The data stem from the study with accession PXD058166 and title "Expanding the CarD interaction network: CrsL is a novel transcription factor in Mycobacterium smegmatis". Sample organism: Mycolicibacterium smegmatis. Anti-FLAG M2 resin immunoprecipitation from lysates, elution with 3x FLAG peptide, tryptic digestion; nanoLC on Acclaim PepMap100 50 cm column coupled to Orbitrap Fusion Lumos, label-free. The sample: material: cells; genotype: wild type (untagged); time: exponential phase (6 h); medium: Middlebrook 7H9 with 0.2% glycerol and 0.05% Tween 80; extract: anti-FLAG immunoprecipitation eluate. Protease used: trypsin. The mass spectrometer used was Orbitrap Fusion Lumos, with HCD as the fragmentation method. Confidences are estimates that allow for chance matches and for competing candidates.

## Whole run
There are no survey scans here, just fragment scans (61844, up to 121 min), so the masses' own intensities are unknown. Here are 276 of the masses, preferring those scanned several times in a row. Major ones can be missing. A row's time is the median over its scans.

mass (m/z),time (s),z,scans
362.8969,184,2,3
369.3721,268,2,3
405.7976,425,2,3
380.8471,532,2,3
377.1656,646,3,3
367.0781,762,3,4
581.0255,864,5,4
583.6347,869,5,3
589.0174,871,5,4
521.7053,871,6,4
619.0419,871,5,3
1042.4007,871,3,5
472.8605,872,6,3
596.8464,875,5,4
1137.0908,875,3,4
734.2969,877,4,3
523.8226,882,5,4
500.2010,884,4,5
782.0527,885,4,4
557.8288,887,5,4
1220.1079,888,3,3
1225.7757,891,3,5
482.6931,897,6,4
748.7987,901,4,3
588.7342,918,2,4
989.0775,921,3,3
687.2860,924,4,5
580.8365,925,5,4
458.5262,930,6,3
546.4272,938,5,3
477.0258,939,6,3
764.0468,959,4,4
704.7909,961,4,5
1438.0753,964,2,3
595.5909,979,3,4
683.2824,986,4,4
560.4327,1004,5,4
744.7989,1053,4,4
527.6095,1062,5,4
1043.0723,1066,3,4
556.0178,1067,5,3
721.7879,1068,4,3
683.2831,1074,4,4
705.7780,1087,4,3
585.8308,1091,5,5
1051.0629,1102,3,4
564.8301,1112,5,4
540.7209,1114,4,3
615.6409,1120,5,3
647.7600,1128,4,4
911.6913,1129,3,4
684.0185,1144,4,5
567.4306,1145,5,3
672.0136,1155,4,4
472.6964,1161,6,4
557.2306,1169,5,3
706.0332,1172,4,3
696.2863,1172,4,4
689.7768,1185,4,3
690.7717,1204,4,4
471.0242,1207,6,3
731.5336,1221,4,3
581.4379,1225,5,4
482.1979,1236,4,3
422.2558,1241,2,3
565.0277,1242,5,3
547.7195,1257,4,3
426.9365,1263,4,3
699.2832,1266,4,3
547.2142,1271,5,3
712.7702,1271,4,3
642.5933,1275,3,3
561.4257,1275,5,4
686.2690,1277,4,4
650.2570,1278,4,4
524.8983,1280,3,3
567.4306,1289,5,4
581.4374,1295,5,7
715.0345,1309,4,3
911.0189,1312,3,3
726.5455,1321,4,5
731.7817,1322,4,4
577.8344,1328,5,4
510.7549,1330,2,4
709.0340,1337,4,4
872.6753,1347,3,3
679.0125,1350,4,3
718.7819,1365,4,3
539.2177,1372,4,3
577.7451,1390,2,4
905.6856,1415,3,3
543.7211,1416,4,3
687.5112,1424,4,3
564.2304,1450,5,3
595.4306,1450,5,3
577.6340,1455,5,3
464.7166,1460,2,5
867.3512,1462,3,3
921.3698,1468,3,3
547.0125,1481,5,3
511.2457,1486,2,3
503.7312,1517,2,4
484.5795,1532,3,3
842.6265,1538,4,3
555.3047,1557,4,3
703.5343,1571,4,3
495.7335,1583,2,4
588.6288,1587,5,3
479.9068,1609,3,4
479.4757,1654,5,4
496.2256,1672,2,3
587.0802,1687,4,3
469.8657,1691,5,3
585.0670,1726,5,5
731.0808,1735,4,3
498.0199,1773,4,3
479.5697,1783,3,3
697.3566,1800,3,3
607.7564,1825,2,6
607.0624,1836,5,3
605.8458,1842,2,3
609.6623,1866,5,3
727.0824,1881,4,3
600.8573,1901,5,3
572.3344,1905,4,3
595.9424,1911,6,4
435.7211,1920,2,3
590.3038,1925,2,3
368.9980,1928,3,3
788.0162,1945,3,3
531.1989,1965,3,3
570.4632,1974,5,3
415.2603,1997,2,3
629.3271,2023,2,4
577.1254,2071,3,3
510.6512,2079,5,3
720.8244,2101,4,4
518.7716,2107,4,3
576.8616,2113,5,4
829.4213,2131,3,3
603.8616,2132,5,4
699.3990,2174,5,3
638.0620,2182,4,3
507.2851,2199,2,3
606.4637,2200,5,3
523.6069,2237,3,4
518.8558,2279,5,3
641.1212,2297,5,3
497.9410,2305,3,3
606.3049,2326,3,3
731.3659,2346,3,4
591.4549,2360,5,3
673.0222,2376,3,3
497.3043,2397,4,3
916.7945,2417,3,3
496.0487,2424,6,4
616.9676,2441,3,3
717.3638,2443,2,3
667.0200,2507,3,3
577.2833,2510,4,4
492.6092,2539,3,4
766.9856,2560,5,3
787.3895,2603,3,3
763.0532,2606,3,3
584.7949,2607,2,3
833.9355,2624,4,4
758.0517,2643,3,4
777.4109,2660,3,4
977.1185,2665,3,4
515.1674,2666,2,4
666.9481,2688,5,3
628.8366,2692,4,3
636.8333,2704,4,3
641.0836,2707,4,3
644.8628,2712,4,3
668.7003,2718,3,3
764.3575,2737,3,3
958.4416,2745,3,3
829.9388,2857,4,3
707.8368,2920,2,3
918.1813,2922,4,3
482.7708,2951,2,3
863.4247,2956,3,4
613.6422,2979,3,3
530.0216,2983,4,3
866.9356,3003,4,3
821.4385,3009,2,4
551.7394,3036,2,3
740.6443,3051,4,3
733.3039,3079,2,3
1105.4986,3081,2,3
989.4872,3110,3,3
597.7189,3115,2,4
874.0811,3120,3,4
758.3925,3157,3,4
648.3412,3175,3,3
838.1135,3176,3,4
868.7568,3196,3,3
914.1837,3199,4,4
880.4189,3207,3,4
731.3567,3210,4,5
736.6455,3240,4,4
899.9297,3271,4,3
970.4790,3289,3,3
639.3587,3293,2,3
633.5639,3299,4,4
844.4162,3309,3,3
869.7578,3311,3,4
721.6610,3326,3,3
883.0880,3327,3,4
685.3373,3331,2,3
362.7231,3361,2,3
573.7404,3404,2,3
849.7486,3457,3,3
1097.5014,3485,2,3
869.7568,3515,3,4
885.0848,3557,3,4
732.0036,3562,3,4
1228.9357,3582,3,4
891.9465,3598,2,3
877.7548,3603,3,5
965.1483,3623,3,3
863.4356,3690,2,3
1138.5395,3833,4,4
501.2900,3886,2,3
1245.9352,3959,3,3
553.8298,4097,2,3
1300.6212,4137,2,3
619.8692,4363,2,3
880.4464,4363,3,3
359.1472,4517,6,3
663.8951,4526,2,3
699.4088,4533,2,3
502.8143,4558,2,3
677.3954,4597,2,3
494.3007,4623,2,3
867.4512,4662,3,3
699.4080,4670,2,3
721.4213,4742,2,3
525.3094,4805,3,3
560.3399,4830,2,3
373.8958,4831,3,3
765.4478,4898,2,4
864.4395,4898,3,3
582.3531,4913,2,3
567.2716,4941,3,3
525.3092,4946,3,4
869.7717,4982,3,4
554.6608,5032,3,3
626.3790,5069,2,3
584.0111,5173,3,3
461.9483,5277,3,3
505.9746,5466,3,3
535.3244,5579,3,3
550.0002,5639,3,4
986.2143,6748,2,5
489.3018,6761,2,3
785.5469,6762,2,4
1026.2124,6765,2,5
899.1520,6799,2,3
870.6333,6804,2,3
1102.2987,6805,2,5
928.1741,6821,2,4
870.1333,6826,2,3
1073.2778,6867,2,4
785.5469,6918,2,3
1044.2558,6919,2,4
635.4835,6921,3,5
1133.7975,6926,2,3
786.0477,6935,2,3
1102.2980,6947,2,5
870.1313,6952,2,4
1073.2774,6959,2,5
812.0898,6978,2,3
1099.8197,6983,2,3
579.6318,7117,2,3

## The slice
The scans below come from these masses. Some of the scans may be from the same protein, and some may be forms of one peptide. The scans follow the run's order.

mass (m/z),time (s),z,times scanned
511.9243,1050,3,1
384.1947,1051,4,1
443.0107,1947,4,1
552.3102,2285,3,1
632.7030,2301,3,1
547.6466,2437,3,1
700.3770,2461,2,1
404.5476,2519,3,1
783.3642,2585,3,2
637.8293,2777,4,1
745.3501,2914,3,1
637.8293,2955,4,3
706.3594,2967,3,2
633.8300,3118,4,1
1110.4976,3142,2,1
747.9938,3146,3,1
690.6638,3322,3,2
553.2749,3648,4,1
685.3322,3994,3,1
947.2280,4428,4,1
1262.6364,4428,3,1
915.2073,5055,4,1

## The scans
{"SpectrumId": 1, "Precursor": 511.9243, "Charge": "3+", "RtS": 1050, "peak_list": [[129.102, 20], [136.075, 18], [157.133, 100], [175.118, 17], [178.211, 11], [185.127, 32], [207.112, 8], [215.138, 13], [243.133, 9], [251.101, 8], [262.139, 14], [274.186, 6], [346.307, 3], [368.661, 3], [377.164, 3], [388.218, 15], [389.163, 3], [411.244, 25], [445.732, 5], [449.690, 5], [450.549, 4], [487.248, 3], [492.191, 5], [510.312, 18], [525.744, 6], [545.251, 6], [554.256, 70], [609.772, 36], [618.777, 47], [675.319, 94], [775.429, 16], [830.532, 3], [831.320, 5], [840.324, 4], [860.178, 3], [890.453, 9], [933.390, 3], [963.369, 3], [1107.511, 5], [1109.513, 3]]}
Ranking:
1. AILEGC[+57.0215]DHQVHVR | 0.99
Protein: UvrABC system protein A (uvrA, A0QYW4)
Matched peaks: 157.133 = a2; 175.118 = y1; 185.127 = b2; 215.138 = internal LE-28; 243.133 = internal LE; 274.186 = y2; 388.218 = y6^2; 411.244 = y3; 445.732 = y7^2; 450.549 = y11^3; 510.312 = y4; 525.744 = y8^2; 545.251 = y9-18^2; 554.256 = y9^2; 609.772 = y10-18^2; 618.777 = y10^2; 675.319 = y11^2; 775.429 = y6; 890.453 = y7; 1107.511 = y9

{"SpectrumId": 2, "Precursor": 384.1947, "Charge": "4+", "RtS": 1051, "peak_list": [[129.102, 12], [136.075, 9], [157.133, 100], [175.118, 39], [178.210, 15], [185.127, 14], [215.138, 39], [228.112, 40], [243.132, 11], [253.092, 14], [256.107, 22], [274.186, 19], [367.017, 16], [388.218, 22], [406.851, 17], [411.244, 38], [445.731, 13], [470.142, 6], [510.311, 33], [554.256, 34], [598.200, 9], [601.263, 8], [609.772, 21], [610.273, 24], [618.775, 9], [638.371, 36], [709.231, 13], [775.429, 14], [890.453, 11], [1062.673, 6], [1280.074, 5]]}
Same neutral mass as scan 1, in a different charge state and at about the same time. Recurring here: scan 1's y3, y4, y6, y6^2, y7, y7^2, y9^2 and y10^2.
Ranking:
1. AILEGC[+57.0215]DHQVHVR | 0.99
Protein: UvrABC system protein A (uvrA, A0QYW4)
Matched peaks: 157.133 = a2; 175.118 = y1; 185.127 = b2; 215.138 = internal LE-28; 243.132 = internal LE; 253.092 = internal DH; 274.186 = y2; 388.218 = y6^2; 411.244 = y3; 445.731 = y7^2; 470.142 = internal GC[+57.0215]DH; 510.311 = y4; 554.256 = y9^2; 609.772 = y10-18^2; 610.273 = y10-18^2 iso1; 618.775 = y10^2; 638.371 = y5; 775.429 = y6; 890.453 = y7

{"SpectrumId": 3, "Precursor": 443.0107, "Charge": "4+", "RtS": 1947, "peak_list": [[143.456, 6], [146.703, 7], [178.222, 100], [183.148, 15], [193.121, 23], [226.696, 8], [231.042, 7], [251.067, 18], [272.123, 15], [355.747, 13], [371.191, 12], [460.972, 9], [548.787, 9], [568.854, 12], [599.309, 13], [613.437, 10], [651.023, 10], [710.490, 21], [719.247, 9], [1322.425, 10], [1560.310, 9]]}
Ranking:
1. VDGVVYPLTDPPKLKK | 0.90
Protein: UvrABC system protein A (uvrA, A0QYW4)
Matched peaks: 272.123 = b3; 355.747 = y6^2; 371.191 = b4; 568.854 = y10^2; 613.437 = y5; 710.490 = y6

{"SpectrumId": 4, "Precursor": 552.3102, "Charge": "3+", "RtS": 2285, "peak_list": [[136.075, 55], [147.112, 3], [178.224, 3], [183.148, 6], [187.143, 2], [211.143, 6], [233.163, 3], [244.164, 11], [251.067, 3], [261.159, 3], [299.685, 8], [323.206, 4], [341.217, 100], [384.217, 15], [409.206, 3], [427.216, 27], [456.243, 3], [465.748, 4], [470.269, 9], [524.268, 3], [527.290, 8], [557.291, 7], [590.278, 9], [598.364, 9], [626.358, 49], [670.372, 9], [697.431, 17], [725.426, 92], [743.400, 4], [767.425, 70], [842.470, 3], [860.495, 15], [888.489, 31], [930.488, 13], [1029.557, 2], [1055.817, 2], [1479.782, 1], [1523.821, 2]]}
Ranking:
1. VRVDGVVYPLTDPPK | 0.99
Protein: UvrABC system protein A (uvrA, A0QYW4)
Matched peaks: 136.075 = imm. Y; 147.112 = y1; 183.148 = internal PL-28; 211.143 = internal PL; 244.164 = y2; 323.206 = y3-18; 341.217 = y3; 384.217 = y7^2; 427.216 = internal PLTD; 456.243 = y4; 465.748 = y8^2; 470.269 = b4; 524.268 = internal PLTDP; 527.290 = b5; 557.291 = y5; 598.364 = a6; 626.358 = b6; 670.372 = y6; 697.431 = a7; 725.426 = b7; 767.425 = y7; 860.495 = a8; 888.489 = b8; 930.488 = y8; 1029.557 = y9

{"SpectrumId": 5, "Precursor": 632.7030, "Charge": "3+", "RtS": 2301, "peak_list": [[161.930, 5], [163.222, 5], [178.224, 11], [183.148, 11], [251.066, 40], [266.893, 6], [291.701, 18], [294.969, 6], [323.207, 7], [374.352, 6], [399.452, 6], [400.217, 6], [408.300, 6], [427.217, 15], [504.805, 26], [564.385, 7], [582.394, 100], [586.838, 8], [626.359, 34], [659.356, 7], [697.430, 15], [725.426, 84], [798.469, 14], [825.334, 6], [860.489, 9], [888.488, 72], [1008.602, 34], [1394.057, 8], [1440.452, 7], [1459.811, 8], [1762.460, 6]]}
Relative to scan 4, the neutral mass is about 241.18 Da heavier. Shared peaks include scan 4's b6, b7 and b8. Shifted by that mass, divided by the ion's charge: that scan's y3 to 582.394 (y5 here), y5 to 798.469 (y7 here), y7 to 1008.602 (y9 here), y7^2 to 504.805 (y9^2 here).
Ranking:
1. VRVDGVVYPLTDPPKLK | 0.90
Protein: UvrABC system protein A (uvrA, A0QYW4)
Matched peaks: 291.701 = y5^2; 323.207 = internal PPK; 427.217 = internal PLTD; 504.805 = y9^2; 582.394 = y5; 626.359 = b6; 697.430 = a7; 725.426 = b7; 798.469 = y7; 860.489 = a8; 888.488 = b8; 1008.602 = y9

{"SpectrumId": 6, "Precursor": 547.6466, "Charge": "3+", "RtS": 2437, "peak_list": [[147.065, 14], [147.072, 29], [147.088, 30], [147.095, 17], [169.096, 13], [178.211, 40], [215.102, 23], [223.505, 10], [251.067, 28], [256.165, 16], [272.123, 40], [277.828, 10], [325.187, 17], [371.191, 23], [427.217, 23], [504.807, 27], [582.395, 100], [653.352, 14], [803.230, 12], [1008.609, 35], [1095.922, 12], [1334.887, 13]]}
Against scan 3, the neutral mass is about 128.10 Da lighter. Shared peaks include that scan's b3 and b4. Moved by the same mass, divided by the ion's charge: scan 3's y6 to 582.395 (y5 here), y10^2 to 504.807 (y9^2 here).
Ranking:
1. VDGVVYPLTDPPKLK | 0.90
Protein: UvrABC system protein A (uvrA, A0QYW4)
Matched peaks: 215.102 = b2; 256.165 = internal GVV; 272.123 = b3; 371.191 = b4; 427.217 = internal PLTD; 504.807 = y9^2; 582.395 = y5; 1008.609 = y9

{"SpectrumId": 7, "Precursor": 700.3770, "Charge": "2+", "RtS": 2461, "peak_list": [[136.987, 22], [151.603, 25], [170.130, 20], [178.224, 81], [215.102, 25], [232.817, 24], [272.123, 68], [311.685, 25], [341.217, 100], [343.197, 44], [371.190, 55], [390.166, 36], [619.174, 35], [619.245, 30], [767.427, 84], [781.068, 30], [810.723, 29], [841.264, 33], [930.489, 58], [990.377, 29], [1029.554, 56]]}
Compared with scan 6, this peptide measures about 241.18 Da lighter. Shared peaks include scan 6's b2, b3 and b4. Moved by the same mass: scan 6's y5 to 341.217 (y3 here), y9 to 767.427 (y7 here).
Ranking:
1. VDGVVYPLTDPPK | 0.99
Protein: UvrABC system protein A (uvrA, A0QYW4)
Matched peaks: 215.102 = b2; 272.123 = b3; 341.217 = y3; 343.197 = a4; 371.190 = b4; 767.427 = y7; 930.489 = y8; 1029.554 = y9

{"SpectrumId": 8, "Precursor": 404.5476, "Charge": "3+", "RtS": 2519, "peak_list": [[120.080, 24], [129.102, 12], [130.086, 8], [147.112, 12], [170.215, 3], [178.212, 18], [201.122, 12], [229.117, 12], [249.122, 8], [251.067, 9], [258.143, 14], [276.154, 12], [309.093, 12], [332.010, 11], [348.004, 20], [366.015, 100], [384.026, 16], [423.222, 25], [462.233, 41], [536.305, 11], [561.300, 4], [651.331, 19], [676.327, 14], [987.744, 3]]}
Ranking:
1. KGEFVDLFEK | 0.99
Protein: UvrABC system protein A (uvrA, A0QYW4)
Matched peaks: 120.080 = imm. F; 129.102 = y1-18; 130.086 = y1-17; 147.112 = y1; 201.122 = internal DL-28; 229.117 = internal DL; 258.143 = y2-18; 276.154 = y2; 423.222 = y3; 462.233 = b4; 536.305 = y4; 561.300 = b5; 651.331 = y5; 676.327 = b6

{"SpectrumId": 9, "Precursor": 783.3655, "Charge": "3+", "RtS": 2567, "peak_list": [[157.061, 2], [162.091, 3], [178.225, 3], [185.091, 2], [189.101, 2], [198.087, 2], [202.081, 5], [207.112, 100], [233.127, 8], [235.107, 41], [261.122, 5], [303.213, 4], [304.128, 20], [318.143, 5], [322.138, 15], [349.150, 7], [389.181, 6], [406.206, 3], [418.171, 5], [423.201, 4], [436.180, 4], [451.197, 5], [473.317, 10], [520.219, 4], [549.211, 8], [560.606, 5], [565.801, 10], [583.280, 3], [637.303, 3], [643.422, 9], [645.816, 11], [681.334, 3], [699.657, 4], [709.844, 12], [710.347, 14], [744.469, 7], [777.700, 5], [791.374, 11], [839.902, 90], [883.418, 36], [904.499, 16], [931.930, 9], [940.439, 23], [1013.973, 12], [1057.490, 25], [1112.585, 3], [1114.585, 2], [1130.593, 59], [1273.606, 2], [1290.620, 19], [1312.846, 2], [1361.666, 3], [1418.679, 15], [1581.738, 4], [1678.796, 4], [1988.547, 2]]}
Ranking:
1. SFSFNSPYGAC[+57.0215]PEC[+57.0215]TGLGIRK | 0.99
Protein: UvrABC system protein A (uvrA, A0QYW4)
Matched peaks: 185.091 = internal SP; 202.081 = internal NS; 207.112 = a2; 233.127 = internal PY-28; 235.107 = b2; 261.122 = internal PY; 303.213 = y2; 304.128 = b3-18; 318.143 = internal PYG; 322.138 = b3; 349.150 = internal SFN; 389.181 = internal PYGA; 436.180 = internal SFNS; 451.197 = b4-18; 473.317 = y4; 549.211 = internal PYGAC[+57.0215]; 565.801 = y10^2; 637.303 = y11-17^2; 643.422 = y6; 645.816 = y11^2; 681.334 = y12^2; 709.844 = y13^2; 710.347 = y13^2 iso1; 744.469 = y7; 791.374 = y14^2; 839.902 = y15^2; 883.418 = y16^2; 904.499 = y8; 931.930 = y17-17^2; 940.439 = y17^2; 1013.973 = y18^2; 1057.490 = y19^2; 1112.585 = y10-18; 1130.593 = y10; 1273.606 = y11-17; 1290.620 = y11; 1361.666 = y12; 1418.679 = y13; 1581.738 = y14; 1678.796 = y15

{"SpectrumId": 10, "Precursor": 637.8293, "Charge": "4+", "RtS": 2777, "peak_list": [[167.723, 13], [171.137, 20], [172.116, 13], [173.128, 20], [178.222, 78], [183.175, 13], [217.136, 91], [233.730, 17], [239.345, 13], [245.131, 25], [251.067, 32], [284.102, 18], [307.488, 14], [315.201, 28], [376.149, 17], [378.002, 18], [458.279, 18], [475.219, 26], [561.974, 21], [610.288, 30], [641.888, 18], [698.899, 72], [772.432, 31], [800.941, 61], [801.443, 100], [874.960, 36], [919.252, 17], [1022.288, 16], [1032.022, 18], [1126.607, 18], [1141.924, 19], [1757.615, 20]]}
Ranking:
1. MLAGLGEEM[+15.9949]GFDVNTPWKKLPAK | 0.90
Protein: UvrABC system protein A (uvrA, A0QYW4)
Matched peaks: 217.136 = a2; 245.131 = b2; 315.201 = y3; 698.899 = y12^2; 772.432 = y13^2; 800.941 = y14^2; 801.443 = y14^2 iso1; 1032.022 = y18^2

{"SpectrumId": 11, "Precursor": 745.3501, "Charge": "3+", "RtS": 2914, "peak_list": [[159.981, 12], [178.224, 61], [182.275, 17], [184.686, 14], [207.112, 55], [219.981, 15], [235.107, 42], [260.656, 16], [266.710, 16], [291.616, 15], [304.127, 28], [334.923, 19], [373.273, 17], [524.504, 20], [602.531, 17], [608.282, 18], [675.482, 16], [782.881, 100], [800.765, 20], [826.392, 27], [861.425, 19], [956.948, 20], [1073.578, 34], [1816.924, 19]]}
Against scan 9, this peptide measures about 114.05 Da lighter. The peaks in common include scan 9's b2. Shifted by that mass, divided by the ion's charge: that scan's y15^2 to 782.881, y16^2 to 826.392, y18^2 to 956.948.
Ranking:
1. SFSFNSPYGACPECTGLGIRK | 0.90
Protein: UvrABC system protein A (uvrA, A0QYW4)
Matched peaks: 207.112 = a2; 235.107 = b2; 304.127 = b3-18; 782.881 = y15^2; 826.392 = y16^2; 956.948 = y18^2; 1073.578 = y10

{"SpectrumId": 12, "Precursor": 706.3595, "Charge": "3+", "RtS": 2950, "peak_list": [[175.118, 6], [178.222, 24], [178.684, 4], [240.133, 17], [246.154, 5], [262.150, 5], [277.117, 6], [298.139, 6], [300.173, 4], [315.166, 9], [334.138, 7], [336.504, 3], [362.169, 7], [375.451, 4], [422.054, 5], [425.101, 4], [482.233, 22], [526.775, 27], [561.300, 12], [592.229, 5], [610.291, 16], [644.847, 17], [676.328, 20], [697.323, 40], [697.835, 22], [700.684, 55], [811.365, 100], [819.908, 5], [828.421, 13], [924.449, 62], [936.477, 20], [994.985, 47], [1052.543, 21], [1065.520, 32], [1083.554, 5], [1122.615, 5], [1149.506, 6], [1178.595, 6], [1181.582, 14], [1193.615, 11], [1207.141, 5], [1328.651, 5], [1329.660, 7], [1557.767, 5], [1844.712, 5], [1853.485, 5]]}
Against scan 8, the neutral mass is about 905.44 Da heavier. The peaks in common include scan 8's b5 and b6. Shifted by that mass: that scan's y1 to 1052.543 (y9 here), y2 to 1181.582 (y10 here), y3 to 1328.651 (y11 here).
Ranking:
1. KGEFVDLFEKLNSQGYSR | 0.99
Protein: UvrABC system protein A (uvrA, A0QYW4)
Matched peaks: 175.118 = y1; 262.150 = y2; 277.117 = internal EF; 298.139 = b3-17; 315.166 = b3; 334.138 = internal GEF; 362.169 = internal FVD; 482.233 = y4; 526.775 = y9^2; 561.300 = b5; 610.291 = y5; 644.847 = b11-18^2; 676.328 = b6; 697.323 = y6; 700.684 = parent-17^3; 811.365 = y7; 819.908 = y14-17^2; 828.421 = y14^2; 924.449 = y8; 936.477 = b8; 994.985 = y17^2; 1052.543 = y9; 1065.520 = b9; 1181.582 = y10; 1193.615 = b10; 1328.651 = y11; 1329.660 = y11 iso1

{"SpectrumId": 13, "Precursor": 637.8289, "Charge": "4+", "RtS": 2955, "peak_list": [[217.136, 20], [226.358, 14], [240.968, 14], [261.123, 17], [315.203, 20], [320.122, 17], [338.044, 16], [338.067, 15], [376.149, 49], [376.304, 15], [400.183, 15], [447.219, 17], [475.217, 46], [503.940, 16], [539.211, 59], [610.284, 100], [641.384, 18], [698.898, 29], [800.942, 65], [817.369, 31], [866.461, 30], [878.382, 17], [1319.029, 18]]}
Same precursor as scan 10, but 3 min later. A modification may sit on another residue here, which would move the fragments between the two sites. Recurring here: scan 10's y3, y12^2 and y14^2.
Ranking:
1. M[+15.9949]LAGLGEEMGFDVNTPWKKLPAK | 0.90
Protein: UvrABC system protein A (uvrA, A0QYW4)
Matched peaks: 261.123 = b2; 315.203 = y3; 320.122 = internal GFD; 641.384 = y11^2; 698.898 = y12^2; 800.942 = y14^2; 817.369 = b8; 866.461 = y15^2

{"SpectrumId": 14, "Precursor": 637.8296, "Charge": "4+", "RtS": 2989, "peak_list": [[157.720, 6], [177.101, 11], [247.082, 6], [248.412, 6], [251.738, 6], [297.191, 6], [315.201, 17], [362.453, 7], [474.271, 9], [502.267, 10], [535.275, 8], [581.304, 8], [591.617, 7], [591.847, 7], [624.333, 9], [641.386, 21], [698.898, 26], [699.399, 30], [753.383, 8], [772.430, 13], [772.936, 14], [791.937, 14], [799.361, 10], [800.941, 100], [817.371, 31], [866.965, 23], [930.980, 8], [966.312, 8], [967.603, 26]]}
The same precursor as scan 10, but 4 min later. A modification may sit on another residue here, which would move the fragments between the two sites. Shared peaks include that scan's y3, y12^2, y13^2 and y14^2.
Ranking:
1. M[+15.9949]LAGLGEEMGFDVNTPWKKLPAK | 0.90
Protein: UvrABC system protein A (uvrA, A0QYW4)
Matched peaks: 297.191 = y3-18; 315.201 = y3; 474.271 = a5; 502.267 = b5; 591.847 = y10^2; 624.333 = b7-64; 641.386 = y11^2; 698.898 = y12^2; 699.399 = y12^2 iso1; 772.430 = y13^2; 772.936 = y13^2 iso1; 791.937 = y14-18^2; 799.361 = b8-18; 800.941 = y14^2; 817.371 = b8; 930.980 = y16^2; 967.603 = y8

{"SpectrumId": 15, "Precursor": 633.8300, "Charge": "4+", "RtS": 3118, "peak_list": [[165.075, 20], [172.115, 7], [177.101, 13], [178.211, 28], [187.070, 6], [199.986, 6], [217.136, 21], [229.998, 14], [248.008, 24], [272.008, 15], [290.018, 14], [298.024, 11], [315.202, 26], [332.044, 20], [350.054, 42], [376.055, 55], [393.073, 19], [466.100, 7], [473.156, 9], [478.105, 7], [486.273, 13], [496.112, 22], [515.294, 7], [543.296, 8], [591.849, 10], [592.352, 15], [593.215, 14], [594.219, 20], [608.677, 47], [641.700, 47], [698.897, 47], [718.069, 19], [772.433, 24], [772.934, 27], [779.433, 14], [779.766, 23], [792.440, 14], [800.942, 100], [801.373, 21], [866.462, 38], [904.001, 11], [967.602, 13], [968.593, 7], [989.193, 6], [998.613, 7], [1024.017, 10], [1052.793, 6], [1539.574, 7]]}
Against scan 13, the neutral mass is about 16.00 Da lighter. Shared peaks include that scan's y3, y12^2, y14^2 and y15^2. Moved by the same mass: scan 13's b8 to 801.373.
Ranking:
1. MLAGLGEEMGFDVNTPWKKLPAK | 0.90
Protein: UvrABC system protein A (uvrA, A0QYW4)
Matched peaks: 217.136 = a2; 315.202 = y3; 486.273 = b5; 515.294 = y13^3; 543.296 = b6; 591.849 = y10^2; 698.897 = y12^2; 772.433 = y13^2; 772.934 = y13^2 iso1; 800.942 = y14^2; 801.373 = b8; 866.462 = y15^2; 967.602 = y8; 1024.017 = y18^2

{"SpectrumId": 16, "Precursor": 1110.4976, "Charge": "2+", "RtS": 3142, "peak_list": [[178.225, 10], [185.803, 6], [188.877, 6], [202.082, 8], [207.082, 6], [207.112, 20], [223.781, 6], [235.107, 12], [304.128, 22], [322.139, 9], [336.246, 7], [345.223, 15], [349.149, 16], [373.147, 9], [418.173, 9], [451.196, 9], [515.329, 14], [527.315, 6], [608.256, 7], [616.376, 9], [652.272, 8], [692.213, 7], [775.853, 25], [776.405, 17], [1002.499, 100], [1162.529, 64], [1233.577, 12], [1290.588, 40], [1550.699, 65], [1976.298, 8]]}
Against scan 9, this peptide measures about 128.09 Da lighter. Recurring here: that scan's b2 and b3. Moved by the same mass: that scan's y4 to 345.223 (y3 here), y6 to 515.329 (y5 here), y7 to 616.376 (y6 here), y8 to 776.405 (y7 here), y10 to 1002.499 (y9 here).
Ranking:
1. SFSFNSPYGAC[+57.0215]PEC[+57.0215]TGLGIR | 0.99
Protein: UvrABC system protein A (uvrA, A0QYW4)
Matched peaks: 202.082 = internal NS; 207.112 = a2; 235.107 = b2; 304.128 = b3-18; 322.139 = b3; 345.223 = y3; 349.149 = internal SFN; 451.196 = b4-18; 515.329 = y5; 616.376 = y6; 652.272 = b6-18; 775.853 = y14^2; 776.405 = y7; 1002.499 = y9; 1162.529 = y10; 1233.577 = y11; 1290.588 = y12; 1550.699 = y14

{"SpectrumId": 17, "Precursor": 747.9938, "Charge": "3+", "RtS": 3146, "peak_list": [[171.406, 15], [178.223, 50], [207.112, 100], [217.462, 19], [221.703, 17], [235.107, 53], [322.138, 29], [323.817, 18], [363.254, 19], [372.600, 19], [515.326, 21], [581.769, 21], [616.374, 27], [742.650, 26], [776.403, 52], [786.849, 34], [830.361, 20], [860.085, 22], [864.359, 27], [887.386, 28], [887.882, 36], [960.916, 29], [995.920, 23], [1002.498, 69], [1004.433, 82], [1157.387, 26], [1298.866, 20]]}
Ranking: unknown

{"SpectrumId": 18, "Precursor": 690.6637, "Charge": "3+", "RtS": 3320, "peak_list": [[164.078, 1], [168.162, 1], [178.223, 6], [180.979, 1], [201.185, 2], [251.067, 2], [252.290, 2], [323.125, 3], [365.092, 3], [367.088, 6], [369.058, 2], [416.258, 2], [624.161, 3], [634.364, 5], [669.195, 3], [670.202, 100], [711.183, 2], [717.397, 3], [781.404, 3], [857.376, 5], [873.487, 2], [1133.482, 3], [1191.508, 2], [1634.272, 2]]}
Ranking:
1. TRSYYADFEGVM[+15.9949]AFLQR | 0.90
Protein: UvrABC system protein A (uvrA, A0QYW4)
Matched peaks: 416.258 = y3; 634.364 = y5; 717.397 = y6-64; 781.404 = y6; 857.376 = b7; 873.487 = y8-64; 1133.482 = b9

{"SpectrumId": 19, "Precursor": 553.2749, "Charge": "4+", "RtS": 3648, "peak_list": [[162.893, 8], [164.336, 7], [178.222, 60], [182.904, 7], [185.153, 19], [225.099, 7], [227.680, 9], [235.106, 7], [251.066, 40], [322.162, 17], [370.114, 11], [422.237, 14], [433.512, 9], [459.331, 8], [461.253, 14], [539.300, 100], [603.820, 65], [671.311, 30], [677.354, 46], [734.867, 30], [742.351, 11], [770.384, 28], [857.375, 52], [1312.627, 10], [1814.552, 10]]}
Ranking:
1. TRSYYADFEGVMAFLQRR | 0.90
Protein: UvrABC system protein A (uvrA, A0QYW4)
Matched peaks: 235.106 = internal YA; 461.253 = y7^2; 539.300 = y9^2; 603.820 = y10^2; 671.311 = b5; 677.354 = y11^2; 734.867 = y12^2; 742.351 = b6; 770.384 = y13^2; 857.375 = b7

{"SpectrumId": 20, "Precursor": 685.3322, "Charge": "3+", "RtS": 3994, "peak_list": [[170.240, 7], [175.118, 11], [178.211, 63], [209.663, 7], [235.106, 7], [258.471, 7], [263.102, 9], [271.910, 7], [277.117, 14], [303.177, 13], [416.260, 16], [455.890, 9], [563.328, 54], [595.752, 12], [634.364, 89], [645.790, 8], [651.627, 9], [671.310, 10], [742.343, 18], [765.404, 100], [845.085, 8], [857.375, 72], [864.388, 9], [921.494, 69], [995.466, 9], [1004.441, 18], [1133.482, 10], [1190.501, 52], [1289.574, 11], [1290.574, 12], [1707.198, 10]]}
Relative to scan 18, this peptide measures about 15.99 Da lighter. Recurring here: that scan's b7, b9, y3 and y5. Moved by the same mass: scan 18's y6 to 765.404.
Ranking:
1. TRSYYADFEGVMAFLQR | 0.99
Protein: UvrABC system protein A (uvrA, A0QYW4)
Matched peaks: 175.118 = y1; 235.106 = internal YA; 263.102 = internal DF; 277.117 = internal FE; 303.177 = y2; 416.260 = y3; 563.328 = y4; 595.752 = b10^2; 634.364 = y5; 671.310 = b5; 742.343 = b6; 765.404 = y6; 857.375 = b7; 921.494 = y8; 1004.441 = b8; 1133.482 = b9; 1190.501 = b10; 1289.574 = b11; 1290.574 = b11 iso1

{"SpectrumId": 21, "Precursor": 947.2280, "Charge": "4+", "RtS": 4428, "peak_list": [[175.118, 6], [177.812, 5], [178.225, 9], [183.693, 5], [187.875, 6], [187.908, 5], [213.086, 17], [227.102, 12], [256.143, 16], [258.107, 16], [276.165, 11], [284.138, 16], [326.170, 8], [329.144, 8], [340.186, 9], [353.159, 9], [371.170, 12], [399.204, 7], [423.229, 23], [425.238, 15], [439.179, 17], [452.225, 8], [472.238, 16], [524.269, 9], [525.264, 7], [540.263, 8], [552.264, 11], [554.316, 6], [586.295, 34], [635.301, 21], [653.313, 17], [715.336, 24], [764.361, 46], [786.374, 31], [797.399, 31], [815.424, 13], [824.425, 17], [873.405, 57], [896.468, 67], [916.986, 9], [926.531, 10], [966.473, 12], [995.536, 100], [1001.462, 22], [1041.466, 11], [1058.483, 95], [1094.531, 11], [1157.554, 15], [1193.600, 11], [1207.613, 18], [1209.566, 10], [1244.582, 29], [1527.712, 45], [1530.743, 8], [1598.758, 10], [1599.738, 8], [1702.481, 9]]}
Ranking:
1. KEVDPDLVVPDPELTLAEGAVAPWSVGQSAEYFTR | 0.99
Protein: UvrABC system protein A (uvrA, A0QYW4)
Matched peaks: 175.118 = y1; 213.086 = internal DP; 227.102 = internal PE; 256.143 = internal PW-28; 258.107 = internal AEG; 276.165 = y2; 284.138 = internal PW; 326.170 = internal PDL; 329.144 = internal AEGA; 340.186 = b3-17; 353.159 = internal PWS-18; 371.170 = internal PWS; 399.204 = b7^2; 423.229 = y3; 425.238 = internal PDLV; 439.179 = internal PDPE; 472.238 = b4; 552.264 = b5-17; 554.316 = internal PELTL; 586.295 = y4; 653.313 = internal PDPELT; 715.336 = y5; 764.361 = y13^2; 786.374 = y6; 797.399 = b7; 815.424 = b15-18^2; 824.425 = b15^2; 873.405 = y7; 896.468 = b8; 995.536 = b9; 1001.462 = y8; 1041.466 = y9-17; 1058.483 = y9; 1157.554 = y10; 1207.613 = b11; 1244.582 = y11; 1527.712 = y13; 1598.758 = y14

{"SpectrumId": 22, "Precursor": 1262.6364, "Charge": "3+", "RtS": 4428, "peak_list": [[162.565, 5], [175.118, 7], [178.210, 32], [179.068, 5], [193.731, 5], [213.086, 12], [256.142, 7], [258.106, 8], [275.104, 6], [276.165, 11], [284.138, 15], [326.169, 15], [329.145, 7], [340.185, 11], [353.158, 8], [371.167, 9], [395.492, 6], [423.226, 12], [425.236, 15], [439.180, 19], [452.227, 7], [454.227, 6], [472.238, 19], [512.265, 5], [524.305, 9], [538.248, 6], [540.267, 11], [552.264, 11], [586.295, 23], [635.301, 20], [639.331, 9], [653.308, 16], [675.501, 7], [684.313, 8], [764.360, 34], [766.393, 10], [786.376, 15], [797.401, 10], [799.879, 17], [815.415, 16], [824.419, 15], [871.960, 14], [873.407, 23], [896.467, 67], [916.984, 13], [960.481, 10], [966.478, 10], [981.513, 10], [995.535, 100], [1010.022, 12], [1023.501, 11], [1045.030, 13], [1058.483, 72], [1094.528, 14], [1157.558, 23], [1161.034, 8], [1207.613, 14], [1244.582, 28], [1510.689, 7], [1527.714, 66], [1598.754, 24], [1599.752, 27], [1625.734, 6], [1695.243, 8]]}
Same neutral mass as scan 21, in a different charge state and at about the same time. Recurring here: that scan's y6, y7, y9, y10, y11, y13, y13^2 and y14.
Ranking:
1. KEVDPDLVVPDPELTLAEGAVAPWSVGQSAEYFTR | 0.99
Protein: UvrABC system protein A (uvrA, A0QYW4)
Matched peaks: 175.118 = y1; 213.086 = internal DP; 256.142 = internal PW-28; 258.106 = internal AEG; 276.165 = y2; 284.138 = internal PW; 326.169 = internal PDL; 329.145 = internal AEGA; 340.185 = b3-17; 353.158 = internal PWS-18; 371.167 = internal PWS; 425.236 = internal PDLV; 439.180 = internal PDPE; 454.227 = b4-18; 472.238 = b4; 524.305 = internal PDLVV; 552.264 = b5-17; 586.295 = y4; 653.308 = internal PDPELT; 684.313 = b6; 764.360 = y13^2; 786.376 = y6; 797.401 = b7; 799.879 = y14^2; 815.415 = b15-18^2; 824.419 = b15^2; 871.960 = b16-18^2; 873.407 = y7; 896.467 = b8; 995.535 = b9; 1045.030 = b20^2; 1058.483 = y9; 1157.558 = y10; 1207.613 = b11; 1244.582 = y11; 1510.689 = y13-17; 1527.714 = y13; 1598.754 = y14; 1599.752 = y14 iso1

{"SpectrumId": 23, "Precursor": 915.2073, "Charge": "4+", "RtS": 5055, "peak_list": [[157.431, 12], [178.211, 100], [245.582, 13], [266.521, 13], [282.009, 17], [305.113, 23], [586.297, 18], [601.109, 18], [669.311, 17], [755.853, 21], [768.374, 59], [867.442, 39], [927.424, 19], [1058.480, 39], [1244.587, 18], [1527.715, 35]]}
Relative to scan 21, this peptide measures about 128.08 Da lighter. Recurring here: that scan's y4, y9, y11 and y13. Shifted by that mass: that scan's b7 to 669.311 (b6 here), b8 to 768.374 (b7 here), b9 to 867.442 (b8 here).
Ranking:
1. EVDPDLVVPDPELTLAEGAVAPWSVGQSAEYFTR | 0.60
Protein: UvrABC system protein A (uvrA, A0QYW4), if the peptide is right
Matched peaks: 586.297 = y4; 669.311 = b6; 755.853 = y13-17^2; 768.374 = b7; 867.442 = b8; 1058.480 = y9; 1244.587 = y11; 1527.715 = y13

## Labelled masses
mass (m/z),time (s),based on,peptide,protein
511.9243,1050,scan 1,AILEGC[+57.0215]DHQVHVR,uvrA
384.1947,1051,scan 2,AILEGC[+57.0215]DHQVHVR,uvrA
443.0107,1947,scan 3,VDGVVYPLTDPPKLKK,uvrA
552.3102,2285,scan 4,VRVDGVVYPLTDPPK,uvrA
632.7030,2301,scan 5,VRVDGVVYPLTDPPKLK,uvrA
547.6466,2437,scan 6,VDGVVYPLTDPPKLK,uvrA
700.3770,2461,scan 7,VDGVVYPLTDPPK,uvrA
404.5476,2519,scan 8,KGEFVDLFEK,uvrA
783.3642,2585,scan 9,SFSFNSPYGAC[+57.0215]PEC[+57.0215]TGLGIRK,uvrA
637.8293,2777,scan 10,MLAGLGEEM[+15.9949]GFDVNTPWKKLPAK,uvrA
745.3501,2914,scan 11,SFSFNSPYGACPECTGLGIRK,uvrA
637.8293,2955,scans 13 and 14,M[+15.9949]LAGLGEEMGFDVNTPWKKLPAK,uvrA
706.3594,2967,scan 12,KGEFVDLFEKLNSQGYSR,uvrA
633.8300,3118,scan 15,MLAGLGEEMGFDVNTPWKKLPAK,uvrA
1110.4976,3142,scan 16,SFSFNSPYGAC[+57.0215]PEC[+57.0215]TGLGIR,uvrA
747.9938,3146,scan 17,not assigned,-
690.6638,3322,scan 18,TRSYYADFEGVM[+15.9949]AFLQR,uvrA
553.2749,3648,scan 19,TRSYYADFEGVMAFLQRR,uvrA
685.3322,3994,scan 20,TRSYYADFEGVMAFLQR,uvrA
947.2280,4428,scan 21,KEVDPDLVVPDPELTLAEGAVAPWSVGQSAEYFTR,uvrA
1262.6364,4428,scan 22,KEVDPDLVVPDPELTLAEGAVAPWSVGQSAEYFTR,uvrA
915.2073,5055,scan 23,EVDPDLVVPDPELTLAEGAVAPWSVGQSAEYFTR (uncertain),"uvrA, if the peptide is right"

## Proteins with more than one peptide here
- Scans 1, 2, 3, 4, 5, 6, 7, 8, 9, 10, 11, 12, 13, 14, 15, 16, 18, 19, 20, 21 and 22: 14 peptides of UvrABC system protein A (uvrA, A0QYW4). These scans cover residues 160-195, 272-349, 353-365 and 373-390 of its 964 residues. Scan 23 may belong here too.